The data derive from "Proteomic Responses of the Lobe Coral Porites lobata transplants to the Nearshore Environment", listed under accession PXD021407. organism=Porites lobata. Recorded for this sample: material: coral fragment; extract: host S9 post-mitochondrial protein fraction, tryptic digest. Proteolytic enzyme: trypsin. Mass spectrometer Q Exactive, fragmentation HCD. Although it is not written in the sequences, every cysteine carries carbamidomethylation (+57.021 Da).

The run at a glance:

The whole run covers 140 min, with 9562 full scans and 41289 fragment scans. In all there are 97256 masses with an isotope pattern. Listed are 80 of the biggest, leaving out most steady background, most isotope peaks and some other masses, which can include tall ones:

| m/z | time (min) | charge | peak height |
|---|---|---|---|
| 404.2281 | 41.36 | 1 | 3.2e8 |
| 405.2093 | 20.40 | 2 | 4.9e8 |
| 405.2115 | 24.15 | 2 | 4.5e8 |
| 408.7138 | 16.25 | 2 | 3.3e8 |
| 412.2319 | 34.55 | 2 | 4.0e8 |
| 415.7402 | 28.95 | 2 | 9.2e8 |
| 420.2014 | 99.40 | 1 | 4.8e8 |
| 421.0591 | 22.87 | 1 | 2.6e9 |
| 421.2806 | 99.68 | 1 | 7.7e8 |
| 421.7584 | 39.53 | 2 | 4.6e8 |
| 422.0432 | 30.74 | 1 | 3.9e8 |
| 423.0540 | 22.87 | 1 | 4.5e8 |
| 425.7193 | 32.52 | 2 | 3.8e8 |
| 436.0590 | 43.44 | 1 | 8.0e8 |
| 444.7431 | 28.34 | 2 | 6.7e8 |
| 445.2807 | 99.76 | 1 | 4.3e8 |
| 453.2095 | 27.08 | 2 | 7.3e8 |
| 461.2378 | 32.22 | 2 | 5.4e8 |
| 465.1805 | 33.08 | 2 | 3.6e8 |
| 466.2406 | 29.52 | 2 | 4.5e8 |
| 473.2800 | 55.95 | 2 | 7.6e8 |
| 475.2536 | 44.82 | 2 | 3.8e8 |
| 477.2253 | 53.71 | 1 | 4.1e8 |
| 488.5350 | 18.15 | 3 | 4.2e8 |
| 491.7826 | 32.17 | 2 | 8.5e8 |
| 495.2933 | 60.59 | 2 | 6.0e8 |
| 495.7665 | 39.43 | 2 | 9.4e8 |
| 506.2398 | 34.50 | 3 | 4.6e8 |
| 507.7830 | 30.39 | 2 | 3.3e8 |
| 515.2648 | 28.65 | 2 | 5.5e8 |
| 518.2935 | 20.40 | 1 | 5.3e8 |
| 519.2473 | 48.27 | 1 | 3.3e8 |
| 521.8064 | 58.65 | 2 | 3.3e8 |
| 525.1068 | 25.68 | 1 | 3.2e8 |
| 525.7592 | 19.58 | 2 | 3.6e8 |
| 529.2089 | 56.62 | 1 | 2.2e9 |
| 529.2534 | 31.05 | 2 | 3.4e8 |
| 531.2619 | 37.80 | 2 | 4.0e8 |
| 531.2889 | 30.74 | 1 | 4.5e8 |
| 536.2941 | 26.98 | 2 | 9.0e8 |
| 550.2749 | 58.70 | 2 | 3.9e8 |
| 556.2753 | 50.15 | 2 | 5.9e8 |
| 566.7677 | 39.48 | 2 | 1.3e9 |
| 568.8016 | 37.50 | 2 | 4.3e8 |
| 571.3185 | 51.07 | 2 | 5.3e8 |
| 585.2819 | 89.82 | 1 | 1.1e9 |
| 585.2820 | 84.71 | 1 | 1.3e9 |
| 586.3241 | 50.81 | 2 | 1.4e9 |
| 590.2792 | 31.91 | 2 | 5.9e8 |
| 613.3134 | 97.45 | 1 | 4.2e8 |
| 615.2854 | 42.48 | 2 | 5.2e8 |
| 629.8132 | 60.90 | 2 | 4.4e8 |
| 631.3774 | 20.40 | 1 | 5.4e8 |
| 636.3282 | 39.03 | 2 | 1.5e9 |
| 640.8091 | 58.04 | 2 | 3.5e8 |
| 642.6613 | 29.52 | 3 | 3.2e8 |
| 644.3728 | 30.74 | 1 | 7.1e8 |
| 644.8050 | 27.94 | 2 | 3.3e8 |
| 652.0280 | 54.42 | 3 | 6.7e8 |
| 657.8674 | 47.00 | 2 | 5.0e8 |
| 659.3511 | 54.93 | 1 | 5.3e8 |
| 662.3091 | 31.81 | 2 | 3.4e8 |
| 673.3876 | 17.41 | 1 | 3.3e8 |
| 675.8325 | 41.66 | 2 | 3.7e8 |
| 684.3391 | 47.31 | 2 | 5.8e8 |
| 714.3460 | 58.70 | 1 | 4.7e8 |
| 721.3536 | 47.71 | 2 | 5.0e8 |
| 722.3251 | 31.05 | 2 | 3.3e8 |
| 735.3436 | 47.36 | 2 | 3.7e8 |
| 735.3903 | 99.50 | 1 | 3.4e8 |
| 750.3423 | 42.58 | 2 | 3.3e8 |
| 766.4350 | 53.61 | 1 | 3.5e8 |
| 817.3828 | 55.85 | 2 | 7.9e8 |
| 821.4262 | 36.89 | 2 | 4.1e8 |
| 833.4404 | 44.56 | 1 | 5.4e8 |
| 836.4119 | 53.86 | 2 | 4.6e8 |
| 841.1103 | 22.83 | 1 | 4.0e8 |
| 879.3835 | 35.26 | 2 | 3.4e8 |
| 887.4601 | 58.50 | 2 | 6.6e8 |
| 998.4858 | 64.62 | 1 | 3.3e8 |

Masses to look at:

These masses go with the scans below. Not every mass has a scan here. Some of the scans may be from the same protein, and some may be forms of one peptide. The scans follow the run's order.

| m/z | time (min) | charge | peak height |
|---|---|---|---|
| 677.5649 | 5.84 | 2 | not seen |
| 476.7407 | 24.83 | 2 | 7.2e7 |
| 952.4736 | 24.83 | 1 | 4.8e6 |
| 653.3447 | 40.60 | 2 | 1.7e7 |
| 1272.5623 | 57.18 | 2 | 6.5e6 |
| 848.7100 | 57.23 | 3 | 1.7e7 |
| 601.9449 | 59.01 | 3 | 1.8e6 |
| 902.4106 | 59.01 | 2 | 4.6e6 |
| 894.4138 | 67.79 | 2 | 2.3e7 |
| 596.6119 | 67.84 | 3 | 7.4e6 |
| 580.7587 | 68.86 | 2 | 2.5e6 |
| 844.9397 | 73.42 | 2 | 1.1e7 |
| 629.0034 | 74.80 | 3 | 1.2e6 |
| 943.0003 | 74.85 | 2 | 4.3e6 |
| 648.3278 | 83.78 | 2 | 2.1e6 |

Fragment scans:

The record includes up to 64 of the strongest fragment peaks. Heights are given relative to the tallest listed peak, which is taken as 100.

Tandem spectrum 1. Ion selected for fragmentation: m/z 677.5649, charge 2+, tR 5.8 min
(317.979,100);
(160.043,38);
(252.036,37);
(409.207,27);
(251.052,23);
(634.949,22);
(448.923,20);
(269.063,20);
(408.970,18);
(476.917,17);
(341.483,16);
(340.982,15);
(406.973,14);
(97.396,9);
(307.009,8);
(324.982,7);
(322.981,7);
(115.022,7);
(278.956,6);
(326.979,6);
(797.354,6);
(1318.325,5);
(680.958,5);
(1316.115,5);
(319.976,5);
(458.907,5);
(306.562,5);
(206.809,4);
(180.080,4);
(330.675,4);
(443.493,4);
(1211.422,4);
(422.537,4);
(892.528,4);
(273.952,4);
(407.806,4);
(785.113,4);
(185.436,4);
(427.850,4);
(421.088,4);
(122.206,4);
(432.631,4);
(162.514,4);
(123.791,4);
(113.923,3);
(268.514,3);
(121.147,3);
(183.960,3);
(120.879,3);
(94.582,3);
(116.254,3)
Interpreted peaks: no assignments
Proposed sequence: not identified

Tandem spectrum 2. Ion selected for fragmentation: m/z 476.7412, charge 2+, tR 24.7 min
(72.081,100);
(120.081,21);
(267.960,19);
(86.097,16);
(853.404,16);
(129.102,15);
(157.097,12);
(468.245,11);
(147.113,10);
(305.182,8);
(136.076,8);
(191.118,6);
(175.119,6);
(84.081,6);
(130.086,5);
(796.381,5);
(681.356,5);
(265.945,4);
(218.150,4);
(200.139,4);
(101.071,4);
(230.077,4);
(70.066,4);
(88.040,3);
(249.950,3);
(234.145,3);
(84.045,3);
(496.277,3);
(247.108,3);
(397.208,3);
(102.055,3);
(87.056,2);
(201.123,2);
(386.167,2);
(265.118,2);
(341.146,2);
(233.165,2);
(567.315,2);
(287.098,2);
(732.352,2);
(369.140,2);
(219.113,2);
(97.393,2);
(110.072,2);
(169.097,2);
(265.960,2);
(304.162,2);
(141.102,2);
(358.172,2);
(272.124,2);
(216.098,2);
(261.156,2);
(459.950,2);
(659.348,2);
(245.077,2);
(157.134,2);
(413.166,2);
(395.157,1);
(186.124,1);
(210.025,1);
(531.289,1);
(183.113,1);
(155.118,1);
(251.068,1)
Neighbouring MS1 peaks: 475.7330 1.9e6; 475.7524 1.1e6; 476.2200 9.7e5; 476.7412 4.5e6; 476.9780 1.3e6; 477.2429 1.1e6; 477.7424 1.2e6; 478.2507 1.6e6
Interpreted peaks: 72.081: imm. V, 853.404: y8, 129.102: a2, 157.097: b2, 468.245: y4, 147.113: y1, 305.182: y3, 136.076: imm. Y, 84.081: imm. K-17, 130.086: y1-17, 796.381: y7, 681.356: y6, 218.150: y2, 200.139: y2-18, 230.077: DN internal, 88.040: imm. D, 87.056: imm. N, 201.123: y2-17, 386.167: b4, 567.315: y5, 287.098: GDN internal, 369.140: b4-17, 358.172: a4, 272.124: b3
Proposed sequence: VGDNVYSAK - very strong
Protein: Glutathione reductase (PLOB_00003251, A0ABN8QAX1)

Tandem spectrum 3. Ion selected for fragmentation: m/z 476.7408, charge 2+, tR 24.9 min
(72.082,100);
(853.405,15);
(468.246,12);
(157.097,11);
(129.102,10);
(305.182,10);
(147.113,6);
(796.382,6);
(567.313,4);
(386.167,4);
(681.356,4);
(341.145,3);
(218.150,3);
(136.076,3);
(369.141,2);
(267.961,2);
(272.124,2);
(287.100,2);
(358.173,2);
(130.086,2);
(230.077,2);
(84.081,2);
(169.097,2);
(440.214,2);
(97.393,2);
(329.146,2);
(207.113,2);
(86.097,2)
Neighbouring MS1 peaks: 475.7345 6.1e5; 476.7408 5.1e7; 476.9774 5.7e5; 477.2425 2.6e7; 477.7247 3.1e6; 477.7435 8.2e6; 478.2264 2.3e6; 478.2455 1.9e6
The same precursor as scan 2 and at about the same time. Recurring here: scan 2's y1, y2, y3, y4, y5, y6, y7 and y8.
Interpreted peaks: 72.082: imm. V, 853.405: y8, 468.246: y4, 157.097: b2, 129.102: a2, 305.182: y3, 147.113: y1, 796.382: y7, 567.313: y5, 386.167: b4, 681.356: y6, 218.150: y2, 136.076: imm. Y, 369.141: b4-17, 272.124: b3, 287.100: GDN internal, 358.173: a4, 130.086: y1-17, 230.077: DN internal, 84.081: imm. K-17, 329.146: DNV internal
Proposed sequence: VGDNVYSAK - very strong
Protein: Glutathione reductase (PLOB_00003251, A0ABN8QAX1)

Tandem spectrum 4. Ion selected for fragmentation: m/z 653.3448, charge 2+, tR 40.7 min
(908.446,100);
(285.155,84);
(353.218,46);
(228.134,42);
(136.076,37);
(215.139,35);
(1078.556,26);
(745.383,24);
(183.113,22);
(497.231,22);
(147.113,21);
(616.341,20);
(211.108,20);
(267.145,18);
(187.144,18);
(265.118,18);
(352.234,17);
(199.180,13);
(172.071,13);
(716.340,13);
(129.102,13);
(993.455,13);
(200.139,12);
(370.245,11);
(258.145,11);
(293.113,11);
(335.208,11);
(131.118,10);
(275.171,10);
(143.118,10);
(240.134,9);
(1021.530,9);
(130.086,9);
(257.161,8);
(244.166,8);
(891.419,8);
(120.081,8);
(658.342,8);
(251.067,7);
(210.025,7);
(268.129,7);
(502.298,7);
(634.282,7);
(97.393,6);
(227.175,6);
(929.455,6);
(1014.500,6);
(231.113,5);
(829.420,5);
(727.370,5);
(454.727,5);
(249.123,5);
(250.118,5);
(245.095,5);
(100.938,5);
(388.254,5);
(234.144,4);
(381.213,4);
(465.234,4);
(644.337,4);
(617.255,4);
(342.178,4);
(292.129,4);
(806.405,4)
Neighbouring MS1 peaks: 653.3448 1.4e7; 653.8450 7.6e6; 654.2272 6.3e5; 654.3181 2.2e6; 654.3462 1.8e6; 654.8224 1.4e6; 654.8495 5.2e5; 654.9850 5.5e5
Interpreted peaks: 908.446: y7, 285.155: b3, 228.134: b2, 136.076: imm. Y, 1078.556: y9, 745.383: y6, 147.113: y1, 616.341: y5, 211.108: b2-17, 267.145: b3-18, 265.118: YE-28 internal, 172.071: NG internal, 129.102: y1-18, 200.139: a2, 370.245: y3-18, 258.145: y2-17, 293.113: YE internal, 275.171: y2, 1021.530: y8, 130.086: y1-17, 257.161: a3, 891.419: y7-17, 268.129: b3-17, 502.298: y4, 727.370: y6-18, 454.727: y7(2+), 388.254: y3, 381.213: b4-17, 644.337: parent-18(2+), 342.178: NNL internal
Proposed sequence: LNGIYENNLQK - very strong
Protein: Glutathione reductase (PLOB_00003251, A0ABN8QAX1)

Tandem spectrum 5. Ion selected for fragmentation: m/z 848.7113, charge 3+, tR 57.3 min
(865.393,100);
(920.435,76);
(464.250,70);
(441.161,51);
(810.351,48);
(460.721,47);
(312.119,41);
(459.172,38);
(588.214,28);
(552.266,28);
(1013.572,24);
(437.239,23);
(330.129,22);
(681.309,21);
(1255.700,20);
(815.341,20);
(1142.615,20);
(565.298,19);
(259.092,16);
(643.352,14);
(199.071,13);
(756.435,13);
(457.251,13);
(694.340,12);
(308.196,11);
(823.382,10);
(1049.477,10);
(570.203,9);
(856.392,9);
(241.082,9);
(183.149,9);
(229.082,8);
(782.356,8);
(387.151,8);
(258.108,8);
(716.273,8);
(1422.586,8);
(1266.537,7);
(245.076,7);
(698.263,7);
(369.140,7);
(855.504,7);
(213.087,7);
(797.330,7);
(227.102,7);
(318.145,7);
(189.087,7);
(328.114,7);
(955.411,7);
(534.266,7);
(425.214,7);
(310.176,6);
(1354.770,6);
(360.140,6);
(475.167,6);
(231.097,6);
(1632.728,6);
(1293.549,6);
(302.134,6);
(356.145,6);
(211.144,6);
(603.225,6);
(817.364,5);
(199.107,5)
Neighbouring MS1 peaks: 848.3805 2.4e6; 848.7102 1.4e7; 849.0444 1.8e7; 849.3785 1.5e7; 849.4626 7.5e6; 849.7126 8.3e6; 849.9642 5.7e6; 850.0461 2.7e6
Interpreted peaks: 865.393: y15(2+), 920.435: y8, 464.250: y4, 441.161: b4-18, 460.721: y8(2+), 312.119: b3-18, 459.172: b4, 588.214: b5, 552.266: PPIED internal, 437.239: PPIE internal, 330.129: b3, 681.309: PPIEDE internal, 815.341: b7, 565.298: y5, 259.092: EE internal, 694.340: y6, 308.196: PPI internal, 823.382: y7, 1049.477: y9, 570.203: b5-18, 856.392: y15-18(2+), 241.082: EE-18 internal, 183.149: PI-28 internal, 229.082: b2, 387.151: EEQ internal, 258.108: EQ internal, 716.273: b6, 1422.586: y12, 245.076: ED internal, 698.263: b6-18, 369.140: EEQ-18 internal, 213.087: TE-18 internal, 797.330: b7-18, 227.102: EP internal, 318.145: PGY internal, 310.176: y2, 360.140: TEE internal, 475.167: DTEE internal, 231.097: TE internal, 1632.728: y14, 1293.549: y11, 302.134: a3, 356.145: EEP internal, 211.144: PI internal, 199.107: TP internal
Proposed sequence: (ac)-ADTEEQVPPIEDEEPEETPGYK - very strong
Protein: Rho GDP dissociation inhibitor (PLOB_00012321, A0ABN8R0Z6)

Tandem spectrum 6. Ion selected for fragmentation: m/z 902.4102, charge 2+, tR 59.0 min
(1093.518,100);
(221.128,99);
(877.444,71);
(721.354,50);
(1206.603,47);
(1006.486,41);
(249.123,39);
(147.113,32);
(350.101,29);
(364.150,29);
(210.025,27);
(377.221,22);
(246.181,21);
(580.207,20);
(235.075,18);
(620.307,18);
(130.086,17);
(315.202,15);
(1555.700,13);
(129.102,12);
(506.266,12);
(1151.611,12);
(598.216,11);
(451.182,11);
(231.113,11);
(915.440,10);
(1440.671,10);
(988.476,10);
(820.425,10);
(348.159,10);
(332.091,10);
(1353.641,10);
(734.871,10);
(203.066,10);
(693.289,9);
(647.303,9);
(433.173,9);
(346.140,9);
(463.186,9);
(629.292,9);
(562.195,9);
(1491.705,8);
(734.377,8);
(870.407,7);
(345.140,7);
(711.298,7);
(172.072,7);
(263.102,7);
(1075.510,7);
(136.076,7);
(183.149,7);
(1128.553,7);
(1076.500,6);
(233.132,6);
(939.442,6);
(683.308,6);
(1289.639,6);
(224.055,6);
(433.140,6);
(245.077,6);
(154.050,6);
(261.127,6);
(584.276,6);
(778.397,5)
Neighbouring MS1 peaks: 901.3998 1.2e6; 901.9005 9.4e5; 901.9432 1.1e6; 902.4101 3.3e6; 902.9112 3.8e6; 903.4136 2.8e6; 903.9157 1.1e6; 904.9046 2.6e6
Interpreted peaks: 1093.518: y10, 221.128: a2, 877.444: y8, 721.354: y6, 1206.603: y11, 1006.486: y9, 249.123: b2, 147.113: y1, 350.101: DSM(ox) internal, 364.150: b3, 377.221: y3, 246.181: y2, 580.207: b5-18, 235.075: SM(ox) internal, 620.307: y5, 130.086: y1-17, 1555.700: y14, 129.102: y1-18, 506.266: y4, 598.216: b5, 451.182: b4, 231.113: b2-18, 1440.671: y13, 988.476: y9-18, 820.425: y7, 348.159: SM(ox)L internal, 332.091: DSM(ox)-18 internal, 1353.641: y12, 203.066: DS internal, 693.289: b6-18, 647.303: b6-64, 433.173: b4-18, 346.140: b3-18, 463.186: DSM(ox)L internal, 1491.705: y14-64, 870.407: parent-64(2+), 345.140: TNE internal, 711.298: b6, 263.102: FD internal, 1075.510: y10-18, 1076.500: y10-17, 233.132: M(ox)L-28 internal, 683.308: a6, 1289.639: y12-64, 261.127: M(ox)L internal
Proposed sequence: TFDSM(ox)LSEGVTNEMVK - very strong
Protein: Glutathione reductase (PLOB_00003251, A0ABN8QAX1)

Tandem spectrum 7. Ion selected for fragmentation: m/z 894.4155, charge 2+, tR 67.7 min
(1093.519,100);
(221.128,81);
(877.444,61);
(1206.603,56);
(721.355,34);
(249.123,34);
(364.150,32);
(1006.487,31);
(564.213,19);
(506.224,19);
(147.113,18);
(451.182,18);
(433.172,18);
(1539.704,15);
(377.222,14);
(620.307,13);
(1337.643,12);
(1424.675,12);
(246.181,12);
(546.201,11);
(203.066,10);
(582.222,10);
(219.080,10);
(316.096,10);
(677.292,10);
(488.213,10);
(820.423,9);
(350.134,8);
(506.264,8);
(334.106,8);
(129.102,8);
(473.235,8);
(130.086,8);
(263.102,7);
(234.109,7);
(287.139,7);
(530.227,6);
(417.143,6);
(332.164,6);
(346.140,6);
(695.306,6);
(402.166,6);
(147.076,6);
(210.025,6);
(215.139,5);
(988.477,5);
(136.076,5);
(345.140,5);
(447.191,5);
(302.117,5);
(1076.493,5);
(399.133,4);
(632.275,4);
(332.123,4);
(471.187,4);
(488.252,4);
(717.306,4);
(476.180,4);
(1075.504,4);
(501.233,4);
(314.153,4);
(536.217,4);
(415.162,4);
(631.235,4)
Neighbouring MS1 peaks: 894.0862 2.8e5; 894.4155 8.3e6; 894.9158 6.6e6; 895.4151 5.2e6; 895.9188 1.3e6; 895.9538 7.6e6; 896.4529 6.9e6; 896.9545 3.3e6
Relative to scan 6, the neutral mass is about 15.99 Da lighter. Shared peaks include scan 6's y4, y5, y6, y7, y8, y9, y10 and y11. Shifted by that mass: scan 6's b5 to 582.222, b6 to 695.306, y12 to 1337.643, y13 to 1424.675, y14 to 1539.704.
Interpreted peaks: 1093.519: y10, 221.128: a2, 877.444: y8, 1206.603: y11, 721.355: y6, 249.123: b2, 364.150: b3, 1006.487: y9, 564.213: b5-18, 147.113: y1, 451.182: b4, 433.172: b4-18, 1539.704: y14, 377.222: y3, 620.307: y5, 1337.643: y12, 1424.675: y13, 246.181: y2, 203.066: DS internal, 582.222: b5, 219.080: SM internal, 316.096: DSM-18 internal, 677.292: b6-18, 820.423: y7, 350.134: FDS internal, 506.264: y4, 334.106: DSM internal, 129.102: y1-18, 130.086: y1-17, 263.102: FD internal, 332.164: SML internal, 346.140: b3-18, 695.306: b6, 988.477: y9-18, 345.140: TNE internal, 447.191: DSML internal, 1076.493: y10-17, 332.123: FDS-18 internal, 488.252: y4-18, 476.180: TNEM internal, 1075.504: y10-18, 314.153: SML-18 internal
Proposed sequence: TFDSMLSEGVTNEMVK - very strong
Protein: Glutathione reductase (PLOB_00003251, A0ABN8QAX1)

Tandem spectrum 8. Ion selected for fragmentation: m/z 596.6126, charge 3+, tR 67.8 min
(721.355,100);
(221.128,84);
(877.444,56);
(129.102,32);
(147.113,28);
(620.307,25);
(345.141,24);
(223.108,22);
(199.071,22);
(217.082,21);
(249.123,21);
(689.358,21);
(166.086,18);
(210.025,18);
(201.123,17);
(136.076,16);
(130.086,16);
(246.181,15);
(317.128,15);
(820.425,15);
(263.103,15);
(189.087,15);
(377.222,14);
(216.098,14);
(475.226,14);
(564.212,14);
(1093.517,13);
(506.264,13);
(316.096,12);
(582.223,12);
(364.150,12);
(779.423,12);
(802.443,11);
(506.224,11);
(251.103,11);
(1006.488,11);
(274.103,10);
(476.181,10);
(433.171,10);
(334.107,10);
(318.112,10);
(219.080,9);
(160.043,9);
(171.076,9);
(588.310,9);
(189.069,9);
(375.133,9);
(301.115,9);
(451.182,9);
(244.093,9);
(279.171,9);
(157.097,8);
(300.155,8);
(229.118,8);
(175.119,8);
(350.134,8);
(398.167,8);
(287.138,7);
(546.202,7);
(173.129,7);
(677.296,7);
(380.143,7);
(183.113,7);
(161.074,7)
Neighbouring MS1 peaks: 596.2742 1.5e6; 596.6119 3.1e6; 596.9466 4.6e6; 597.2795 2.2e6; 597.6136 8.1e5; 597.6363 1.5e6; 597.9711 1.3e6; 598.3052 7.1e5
The same neutral mass as scan 7, at another charge and at about the same time. Shared peaks include scan 7's y3, y4, y5, y6, y7, y8, y9 and y10.
Interpreted peaks: 721.355: y6, 221.128: a2, 877.444: y8, 129.102: y1-18, 147.113: y1, 620.307: y5, 345.141: TNE internal, 199.071: SE-18 internal, 217.082: SE internal, 249.123: b2, 201.123: LS internal, 130.086: y1-17, 246.181: y2, 820.425: y7, 263.103: FD internal, 189.087: SE-28 internal, 377.222: y3, 216.098: TN internal, 564.212: b5-18, 1093.517: y10, 506.264: y4, 316.096: DSM-18 internal, 582.223: b5, 364.150: b3, 1006.488: y9, 274.103: SEG internal, 476.181: TNEM internal, 433.171: b4-18, 334.107: DSM internal, 219.080: SM internal, 375.133: NEM internal, 451.182: b4, 244.093: NE internal, 157.097: GV internal, 350.134: FDS internal, 173.129: LS-28 internal, 677.296: b6-18, 183.113: LS-18 internal
Proposed sequence: TFDSMLSEGVTNEMVK - very strong
Protein: Glutathione reductase (PLOB_00003251, A0ABN8QAX1)

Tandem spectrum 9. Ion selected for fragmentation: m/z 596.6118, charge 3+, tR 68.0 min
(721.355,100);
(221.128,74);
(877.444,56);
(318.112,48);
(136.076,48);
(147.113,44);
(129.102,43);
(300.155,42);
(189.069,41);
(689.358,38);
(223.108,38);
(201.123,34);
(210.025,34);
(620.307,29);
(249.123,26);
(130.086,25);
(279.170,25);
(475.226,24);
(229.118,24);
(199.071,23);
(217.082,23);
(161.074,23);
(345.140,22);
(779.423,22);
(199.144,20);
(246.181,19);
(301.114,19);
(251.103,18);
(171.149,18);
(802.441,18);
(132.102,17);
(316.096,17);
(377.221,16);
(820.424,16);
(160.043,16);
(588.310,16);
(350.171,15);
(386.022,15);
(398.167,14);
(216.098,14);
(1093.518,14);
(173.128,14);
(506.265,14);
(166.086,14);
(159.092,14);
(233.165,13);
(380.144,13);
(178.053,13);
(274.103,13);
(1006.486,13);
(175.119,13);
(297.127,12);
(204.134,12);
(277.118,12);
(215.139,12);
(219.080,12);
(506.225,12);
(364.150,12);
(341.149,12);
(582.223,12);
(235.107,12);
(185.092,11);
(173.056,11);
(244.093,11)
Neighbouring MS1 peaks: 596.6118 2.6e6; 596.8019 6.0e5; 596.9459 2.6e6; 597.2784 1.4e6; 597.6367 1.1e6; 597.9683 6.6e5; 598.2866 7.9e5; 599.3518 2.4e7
The same precursor as scan 8 and at about the same time. The peaks in common include scan 8's y3, y4, y5, y6, y7, y8, y9 and y10.
Interpreted peaks: 721.355: y6, 221.128: a2, 877.444: y8, 147.113: y1, 129.102: y1-18, 620.307: y5, 249.123: b2, 130.086: y1-17, 345.140: TNE internal, 246.181: y2, 377.221: y3, 820.424: y7, 1093.518: y10, 506.265: y4, 274.103: SEG internal, 1006.486: y9, 364.150: b3, 582.223: b5
Proposed sequence: TFDSMLSEGVTNEMVK - very strong
Protein: Glutathione reductase (PLOB_00003251, A0ABN8QAX1)

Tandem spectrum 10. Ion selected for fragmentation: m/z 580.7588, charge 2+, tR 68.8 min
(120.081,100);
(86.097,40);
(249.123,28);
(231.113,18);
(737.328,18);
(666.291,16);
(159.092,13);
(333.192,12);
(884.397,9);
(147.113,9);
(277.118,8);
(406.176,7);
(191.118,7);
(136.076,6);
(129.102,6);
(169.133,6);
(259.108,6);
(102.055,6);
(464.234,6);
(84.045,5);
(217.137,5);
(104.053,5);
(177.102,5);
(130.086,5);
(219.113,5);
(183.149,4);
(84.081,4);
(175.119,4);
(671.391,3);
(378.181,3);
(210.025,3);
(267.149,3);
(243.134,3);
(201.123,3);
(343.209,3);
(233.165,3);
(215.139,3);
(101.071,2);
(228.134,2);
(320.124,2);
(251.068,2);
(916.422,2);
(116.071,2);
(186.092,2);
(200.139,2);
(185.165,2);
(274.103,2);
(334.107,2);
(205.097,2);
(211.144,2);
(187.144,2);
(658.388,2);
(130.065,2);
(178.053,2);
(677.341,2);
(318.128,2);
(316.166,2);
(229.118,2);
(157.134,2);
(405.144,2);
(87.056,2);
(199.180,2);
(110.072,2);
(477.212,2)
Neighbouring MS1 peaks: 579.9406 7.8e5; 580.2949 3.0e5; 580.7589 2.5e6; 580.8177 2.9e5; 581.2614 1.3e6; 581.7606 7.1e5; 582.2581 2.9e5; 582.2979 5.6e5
Interpreted peaks: 120.081: imm. F, 249.123: a2, 737.328: y6, 666.291: y5, 159.092: imm. W, 333.192: y2, 884.397: y7, 147.113: y1, 277.118: b2, 406.176: b3-18, 191.118: FA-28 internal, 129.102: y1-18, 259.108: b2-18, 102.055: a1, 464.234: y3, 84.045: imm. E-18, 104.053: imm. M, 130.086: y1-17, 219.113: FA internal, 84.081: imm. K-17, 274.103: ASD internal, 334.107: SDM internal, 318.128: MW internal, 316.166: y2-17, 405.144: ASDM internal, 477.212: b4-18
Proposed sequence: EFFASDMWK - strong
Protein: Acid phosphatase (PLOB_00031885, A0ABN8P1D5)

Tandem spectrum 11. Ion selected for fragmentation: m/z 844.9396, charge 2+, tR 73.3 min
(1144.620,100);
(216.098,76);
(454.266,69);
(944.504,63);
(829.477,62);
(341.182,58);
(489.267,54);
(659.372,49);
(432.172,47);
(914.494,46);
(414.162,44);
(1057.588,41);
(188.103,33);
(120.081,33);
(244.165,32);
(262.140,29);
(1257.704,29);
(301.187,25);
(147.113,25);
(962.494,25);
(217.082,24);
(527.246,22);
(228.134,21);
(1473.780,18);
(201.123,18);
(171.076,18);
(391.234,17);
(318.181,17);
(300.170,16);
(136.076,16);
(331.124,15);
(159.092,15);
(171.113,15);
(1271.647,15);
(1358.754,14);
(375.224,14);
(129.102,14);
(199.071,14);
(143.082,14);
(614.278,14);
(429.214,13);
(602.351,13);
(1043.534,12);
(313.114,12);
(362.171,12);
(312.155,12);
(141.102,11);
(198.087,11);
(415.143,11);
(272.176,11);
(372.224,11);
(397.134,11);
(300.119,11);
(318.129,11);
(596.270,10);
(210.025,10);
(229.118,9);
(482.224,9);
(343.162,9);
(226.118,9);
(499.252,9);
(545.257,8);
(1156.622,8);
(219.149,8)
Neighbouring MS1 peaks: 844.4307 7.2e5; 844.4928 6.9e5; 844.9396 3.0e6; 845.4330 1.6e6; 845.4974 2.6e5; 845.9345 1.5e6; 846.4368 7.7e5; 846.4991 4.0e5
Interpreted peaks: 1144.620: y11, 216.098: b2, 944.504: y9, 829.477: y8, 489.267: y4, 659.372: y6, 432.172: b4, 414.162: b4-18, 1057.588: y10, 188.103: a2, 262.140: y2, 1257.704: y12, 147.113: y1, 217.082: TD internal, 527.246: b5-18, 228.134: IN internal, 1473.780: y14, 201.123: LS internal, 331.124: b3, 171.113: GL internal, 1358.754: y13, 375.224: y3, 129.102: y1-18, 199.071: b2-17, 614.278: b6-18, 602.351: y5, 313.114: b3-18, 198.087: b2-18, 415.143: b4-17, 300.119: TDT-18 internal, 318.129: TDT internal, 229.118: LD internal, 343.162: NLD internal, 545.257: b5
Proposed sequence: NTDTLSLDGLGINLDK - very strong
Protein: Glutathione reductase (PLOB_00003251, A0ABN8QAX1)

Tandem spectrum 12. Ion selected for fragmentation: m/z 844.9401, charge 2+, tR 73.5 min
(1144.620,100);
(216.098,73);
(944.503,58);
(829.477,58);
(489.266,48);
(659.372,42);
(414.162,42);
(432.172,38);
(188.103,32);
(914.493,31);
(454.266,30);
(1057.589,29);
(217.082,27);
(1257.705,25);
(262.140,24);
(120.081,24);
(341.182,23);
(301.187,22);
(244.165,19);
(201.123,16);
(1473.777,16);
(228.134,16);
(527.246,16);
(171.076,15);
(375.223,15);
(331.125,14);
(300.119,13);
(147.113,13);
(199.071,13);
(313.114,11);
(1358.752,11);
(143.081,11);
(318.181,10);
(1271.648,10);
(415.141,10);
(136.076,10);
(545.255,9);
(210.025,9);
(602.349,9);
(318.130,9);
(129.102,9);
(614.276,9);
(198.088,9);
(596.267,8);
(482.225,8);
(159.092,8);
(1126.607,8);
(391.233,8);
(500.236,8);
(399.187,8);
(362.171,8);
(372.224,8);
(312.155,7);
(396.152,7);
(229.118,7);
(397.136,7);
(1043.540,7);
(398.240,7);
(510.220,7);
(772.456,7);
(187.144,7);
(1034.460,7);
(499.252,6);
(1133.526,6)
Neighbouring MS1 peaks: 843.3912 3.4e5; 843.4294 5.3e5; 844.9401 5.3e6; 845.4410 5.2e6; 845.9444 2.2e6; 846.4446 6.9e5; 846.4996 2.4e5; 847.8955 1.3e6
Same precursor as scan 11 and at about the same time. Shared peaks include scan 11's y6, y8, y9, y10, y11, y12, y13 and y14.
Interpreted peaks: 1144.620: y11, 216.098: b2, 944.503: y9, 829.477: y8, 489.266: y4, 659.372: y6, 414.162: b4-18, 432.172: b4, 188.103: a2, 1057.589: y10, 217.082: TD internal, 1257.705: y12, 262.140: y2, 201.123: LS internal, 1473.777: y14, 228.134: IN internal, 527.246: b5-18, 375.223: y3, 331.125: b3, 300.119: TDT-18 internal, 147.113: y1, 199.071: b2-17, 313.114: b3-18, 1358.752: y13, 415.141: b4-17, 545.255: b5, 602.349: y5, 318.130: TDT internal, 129.102: y1-18, 614.276: b6-18, 198.088: b2-18, 1126.607: y11-18, 229.118: LD internal, 398.240: LGIN internal, 772.456: y7
Proposed sequence: NTDTLSLDGLGINLDK - very strong
Protein: Glutathione reductase (PLOB_00003251, A0ABN8QAX1)

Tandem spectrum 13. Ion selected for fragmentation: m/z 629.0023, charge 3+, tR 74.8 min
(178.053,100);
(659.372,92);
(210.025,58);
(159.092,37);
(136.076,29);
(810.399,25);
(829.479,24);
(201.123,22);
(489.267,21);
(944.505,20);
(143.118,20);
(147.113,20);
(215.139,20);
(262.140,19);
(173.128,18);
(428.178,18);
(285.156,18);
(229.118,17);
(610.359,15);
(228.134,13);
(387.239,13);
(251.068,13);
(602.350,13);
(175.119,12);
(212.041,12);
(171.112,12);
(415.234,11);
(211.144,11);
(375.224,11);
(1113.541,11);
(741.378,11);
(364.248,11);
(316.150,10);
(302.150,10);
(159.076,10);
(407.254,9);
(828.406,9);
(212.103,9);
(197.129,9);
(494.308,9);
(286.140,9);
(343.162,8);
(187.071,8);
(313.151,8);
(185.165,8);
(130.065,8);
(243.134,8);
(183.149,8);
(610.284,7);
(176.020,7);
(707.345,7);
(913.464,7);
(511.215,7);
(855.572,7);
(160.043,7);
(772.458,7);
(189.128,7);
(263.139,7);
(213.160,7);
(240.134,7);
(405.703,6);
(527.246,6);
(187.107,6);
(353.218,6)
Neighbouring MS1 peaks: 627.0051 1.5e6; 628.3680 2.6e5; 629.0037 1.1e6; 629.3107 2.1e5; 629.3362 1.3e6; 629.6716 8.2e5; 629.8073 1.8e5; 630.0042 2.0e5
Compared with scan 12, this peptide measures about 196.12 Da heavier. Recurring here: that scan's y2, y3, y4, y5, y6, y7, y8 and y9. Moved by the same mass: that scan's b3 to 527.246 (b5 here), b5 to 741.378 (b7 here).
Interpreted peaks: 659.372: y6, 810.399: b8-18, 829.479: y8, 489.267: y4, 944.505: y9, 147.113: y1, 262.140: y2, 428.178: PNTD internal, 285.156: GIN internal, 228.134: GLG internal, 602.350: y5, 375.224: y3, 1113.541: b11, 741.378: b7, 316.150: SLD internal, 828.406: b8, 197.129: b2, 286.140: LDG internal, 343.162: NLD internal, 313.151: PNT internal, 610.284: b6-18, 772.458: y7, 527.246: b5
Proposed sequence: VPNTDTLSLDGLGINLDK - very strong
Protein: Glutathione reductase (PLOB_00003251, A0ABN8QAX1)

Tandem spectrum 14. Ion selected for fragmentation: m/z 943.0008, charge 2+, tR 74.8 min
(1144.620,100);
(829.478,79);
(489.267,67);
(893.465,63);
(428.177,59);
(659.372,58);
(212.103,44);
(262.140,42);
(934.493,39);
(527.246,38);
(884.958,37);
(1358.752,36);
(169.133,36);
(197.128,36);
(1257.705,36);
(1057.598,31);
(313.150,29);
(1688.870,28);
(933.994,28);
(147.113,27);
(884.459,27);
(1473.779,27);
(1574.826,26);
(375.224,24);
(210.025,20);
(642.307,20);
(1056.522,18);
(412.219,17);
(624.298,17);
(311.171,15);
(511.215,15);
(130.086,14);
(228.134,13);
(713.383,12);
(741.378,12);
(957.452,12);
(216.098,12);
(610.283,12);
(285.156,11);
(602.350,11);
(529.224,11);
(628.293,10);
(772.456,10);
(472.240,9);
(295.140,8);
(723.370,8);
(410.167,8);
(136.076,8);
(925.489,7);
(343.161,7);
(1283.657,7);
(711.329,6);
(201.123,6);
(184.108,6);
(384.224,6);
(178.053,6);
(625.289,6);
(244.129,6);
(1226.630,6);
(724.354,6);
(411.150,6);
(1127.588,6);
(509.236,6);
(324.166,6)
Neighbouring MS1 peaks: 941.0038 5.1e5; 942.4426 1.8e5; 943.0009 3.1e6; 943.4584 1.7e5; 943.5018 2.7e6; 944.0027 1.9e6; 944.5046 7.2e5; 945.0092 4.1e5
The same neutral mass as scan 13, at another charge and at about the same time. The peaks in common include scan 13's y1, y2, y3, y4, y5, y6, y7 and y8.
Interpreted peaks: 1144.620: y11, 829.478: y8, 489.267: y4, 893.465: y17(2+), 428.177: PNTD internal, 659.372: y6, 212.103: PN internal, 262.140: y2, 934.493: parent-17(2+), 527.246: b5, 884.958: y17-17(2+), 1358.752: y13, 169.133: a2, 197.128: b2, 1257.705: y12, 1057.598: y10, 313.150: PNT internal, 1688.870: y16, 933.994: parent-18(2+), 147.113: y1, 884.459: y17-18(2+), 1473.779: y14, 1574.826: y15, 375.224: y3, 642.307: PNTDTL internal, 1056.522: b10, 412.219: b4, 311.171: b3, 130.086: y1-17, 228.134: IN internal, 713.383: a7, 741.378: b7, 216.098: NT internal, 610.283: b6-18, 285.156: GIN internal, 602.350: y5, 529.224: PNTDT internal, 628.293: b6, 772.456: y7, 472.240: y4-17, 295.140: PNT-18 internal, 723.370: b7-18, 343.161: NLD internal, 1283.657: b13, 201.123: LS internal, 184.108: PN-28 internal, 384.224: a4, 244.129: y2-18, 1226.630: b12, 724.354: b7-17, 1127.588: y11-17, 509.236: b5-18
Proposed sequence: VPNTDTLSLDGLGINLDK - very strong
Protein: Glutathione reductase (PLOB_00003251, A0ABN8QAX1)

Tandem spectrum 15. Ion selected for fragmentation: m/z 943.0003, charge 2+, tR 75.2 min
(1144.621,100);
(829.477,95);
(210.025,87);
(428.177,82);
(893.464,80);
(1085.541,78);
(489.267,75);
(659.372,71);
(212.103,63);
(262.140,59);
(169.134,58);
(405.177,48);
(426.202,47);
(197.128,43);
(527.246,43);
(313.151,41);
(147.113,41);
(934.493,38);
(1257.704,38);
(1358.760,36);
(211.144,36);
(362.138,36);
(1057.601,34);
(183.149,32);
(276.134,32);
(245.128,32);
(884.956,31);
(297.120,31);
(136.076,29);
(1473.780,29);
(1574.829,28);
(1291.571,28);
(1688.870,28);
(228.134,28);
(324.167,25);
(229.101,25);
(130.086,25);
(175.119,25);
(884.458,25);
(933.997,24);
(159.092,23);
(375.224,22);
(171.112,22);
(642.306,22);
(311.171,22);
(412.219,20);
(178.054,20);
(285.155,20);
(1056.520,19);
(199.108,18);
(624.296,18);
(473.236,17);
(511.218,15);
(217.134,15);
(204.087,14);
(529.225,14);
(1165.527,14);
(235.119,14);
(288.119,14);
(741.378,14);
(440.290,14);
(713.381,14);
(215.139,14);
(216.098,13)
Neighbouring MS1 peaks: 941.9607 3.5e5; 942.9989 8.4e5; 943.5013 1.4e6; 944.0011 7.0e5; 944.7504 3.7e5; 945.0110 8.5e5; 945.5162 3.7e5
Same neutral mass as scan 13, at another charge and at about the same time. The peaks in common include scan 13's b5, b7, y1, y2, y3, y4, y6 and y8.
Interpreted peaks: 1144.621: y11, 829.477: y8, 428.177: PNTD internal, 893.464: y17(2+), 489.267: y4, 659.372: y6, 212.103: PN internal, 262.140: y2, 169.134: a2, 197.128: b2, 527.246: b5, 313.151: PNT internal, 147.113: y1, 934.493: parent-17(2+), 1257.704: y12, 1358.760: y13, 884.956: y17-17(2+), 1473.780: y14, 1574.829: y15, 1688.870: y16, 228.134: IN internal, 130.086: y1-17, 884.458: y17-18(2+), 933.997: parent-18(2+), 375.224: y3, 171.112: GL internal, 642.306: PNTDTL internal, 311.171: b3, 412.219: b4, 285.155: GIN internal, 1056.520: b10, 529.225: PNTDT internal, 741.378: b7, 713.381: a7, 215.139: TL internal, 216.098: NT internal
Proposed sequence: VPNTDTLSLDGLGINLDK - very strong
Protein: Glutathione reductase (PLOB_00003251, A0ABN8QAX1)

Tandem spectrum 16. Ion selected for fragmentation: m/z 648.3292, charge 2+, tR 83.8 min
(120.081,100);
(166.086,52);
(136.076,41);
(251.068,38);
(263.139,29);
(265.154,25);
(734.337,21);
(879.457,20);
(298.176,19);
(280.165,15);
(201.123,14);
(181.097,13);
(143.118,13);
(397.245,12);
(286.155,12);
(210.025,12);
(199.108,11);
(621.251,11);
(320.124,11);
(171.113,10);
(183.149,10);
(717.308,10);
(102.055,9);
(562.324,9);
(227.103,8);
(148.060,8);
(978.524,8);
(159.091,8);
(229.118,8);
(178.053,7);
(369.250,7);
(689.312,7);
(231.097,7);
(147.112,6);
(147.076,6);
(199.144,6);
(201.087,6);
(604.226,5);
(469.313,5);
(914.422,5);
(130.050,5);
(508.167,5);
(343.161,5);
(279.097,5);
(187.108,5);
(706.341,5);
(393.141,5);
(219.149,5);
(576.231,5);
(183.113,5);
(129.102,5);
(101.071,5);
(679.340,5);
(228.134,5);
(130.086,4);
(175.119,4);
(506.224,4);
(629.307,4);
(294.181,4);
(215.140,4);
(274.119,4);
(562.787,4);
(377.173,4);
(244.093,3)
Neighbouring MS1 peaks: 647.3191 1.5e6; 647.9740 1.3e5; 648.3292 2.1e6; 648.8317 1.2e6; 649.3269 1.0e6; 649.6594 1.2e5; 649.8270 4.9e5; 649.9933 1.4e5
Interpreted peaks: 120.081: imm. F, 166.086: y1, 136.076: imm. Y, 265.154: y2, 734.337: b6, 298.176: PTV internal, 280.165: PTV-18 internal, 201.123: a2, 181.097: PT-18 internal, 397.245: PTVV internal, 199.108: PT internal, 621.251: b5, 171.113: PT-28 internal, 717.308: b6-17, 562.324: y5, 229.118: b2, 199.144: VV internal, 604.226: b5-17, 914.422: b8-18, 508.167: DYDN internal, 343.161: DNI internal, 279.097: DY internal, 706.341: a6, 393.141: YDN internal, 228.134: NI internal, 506.224: YDNI internal
Proposed sequence: LDYDNIPTVVF - very strong
Protein: Glutathione reductase (PLOB_00003251, A0ABN8QAX1)

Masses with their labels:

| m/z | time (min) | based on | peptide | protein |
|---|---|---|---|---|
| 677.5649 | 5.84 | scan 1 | no label | - |
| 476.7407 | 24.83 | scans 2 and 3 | VGDNVYSAK | Glutathione reductase (A0ABN8QAX1) |
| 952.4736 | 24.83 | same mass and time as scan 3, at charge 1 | VGDNVYSAK | Glutathione reductase (A0ABN8QAX1) |
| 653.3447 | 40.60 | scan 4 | LNGIYENNLQK | Glutathione reductase (A0ABN8QAX1) |
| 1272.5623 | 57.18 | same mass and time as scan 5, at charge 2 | (ac)-ADTEEQVPPIEDEEPEETPGYK | Rho GDP dissociation inhibitor (A0ABN8R0Z6) |
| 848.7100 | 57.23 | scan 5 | (ac)-ADTEEQVPPIEDEEPEETPGYK | Rho GDP dissociation inhibitor (A0ABN8R0Z6) |
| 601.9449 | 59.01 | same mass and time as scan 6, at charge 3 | TFDSM(ox)LSEGVTNEMVK | Glutathione reductase (A0ABN8QAX1) |
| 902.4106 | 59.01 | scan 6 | TFDSM(ox)LSEGVTNEMVK | Glutathione reductase (A0ABN8QAX1) |
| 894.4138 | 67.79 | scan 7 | TFDSMLSEGVTNEMVK | Glutathione reductase (A0ABN8QAX1) |
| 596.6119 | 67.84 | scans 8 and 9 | TFDSMLSEGVTNEMVK | Glutathione reductase (A0ABN8QAX1) |
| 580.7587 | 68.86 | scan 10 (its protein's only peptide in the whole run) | EFFASDMWK | Acid phosphatase (A0ABN8P1D5) (rests on one peptide) |
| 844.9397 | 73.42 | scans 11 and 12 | NTDTLSLDGLGINLDK | Glutathione reductase (A0ABN8QAX1) |
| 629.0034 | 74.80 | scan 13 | VPNTDTLSLDGLGINLDK | Glutathione reductase (A0ABN8QAX1) |
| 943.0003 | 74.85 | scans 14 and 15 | VPNTDTLSLDGLGINLDK | Glutathione reductase (A0ABN8QAX1) |
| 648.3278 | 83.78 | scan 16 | LDYDNIPTVVF | Glutathione reductase (A0ABN8QAX1) |

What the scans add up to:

- Scans 2, 3, 4, 6, 7, 8, 9, 11, 12, 13, 14, 15 and 16: 6 peptides of Glutathione reductase (PLOB_00003251, A0ABN8QAX1). These scans cover residues 105-115, 135-143, 215-230, 280-297 and 350-360 of its 466 residues.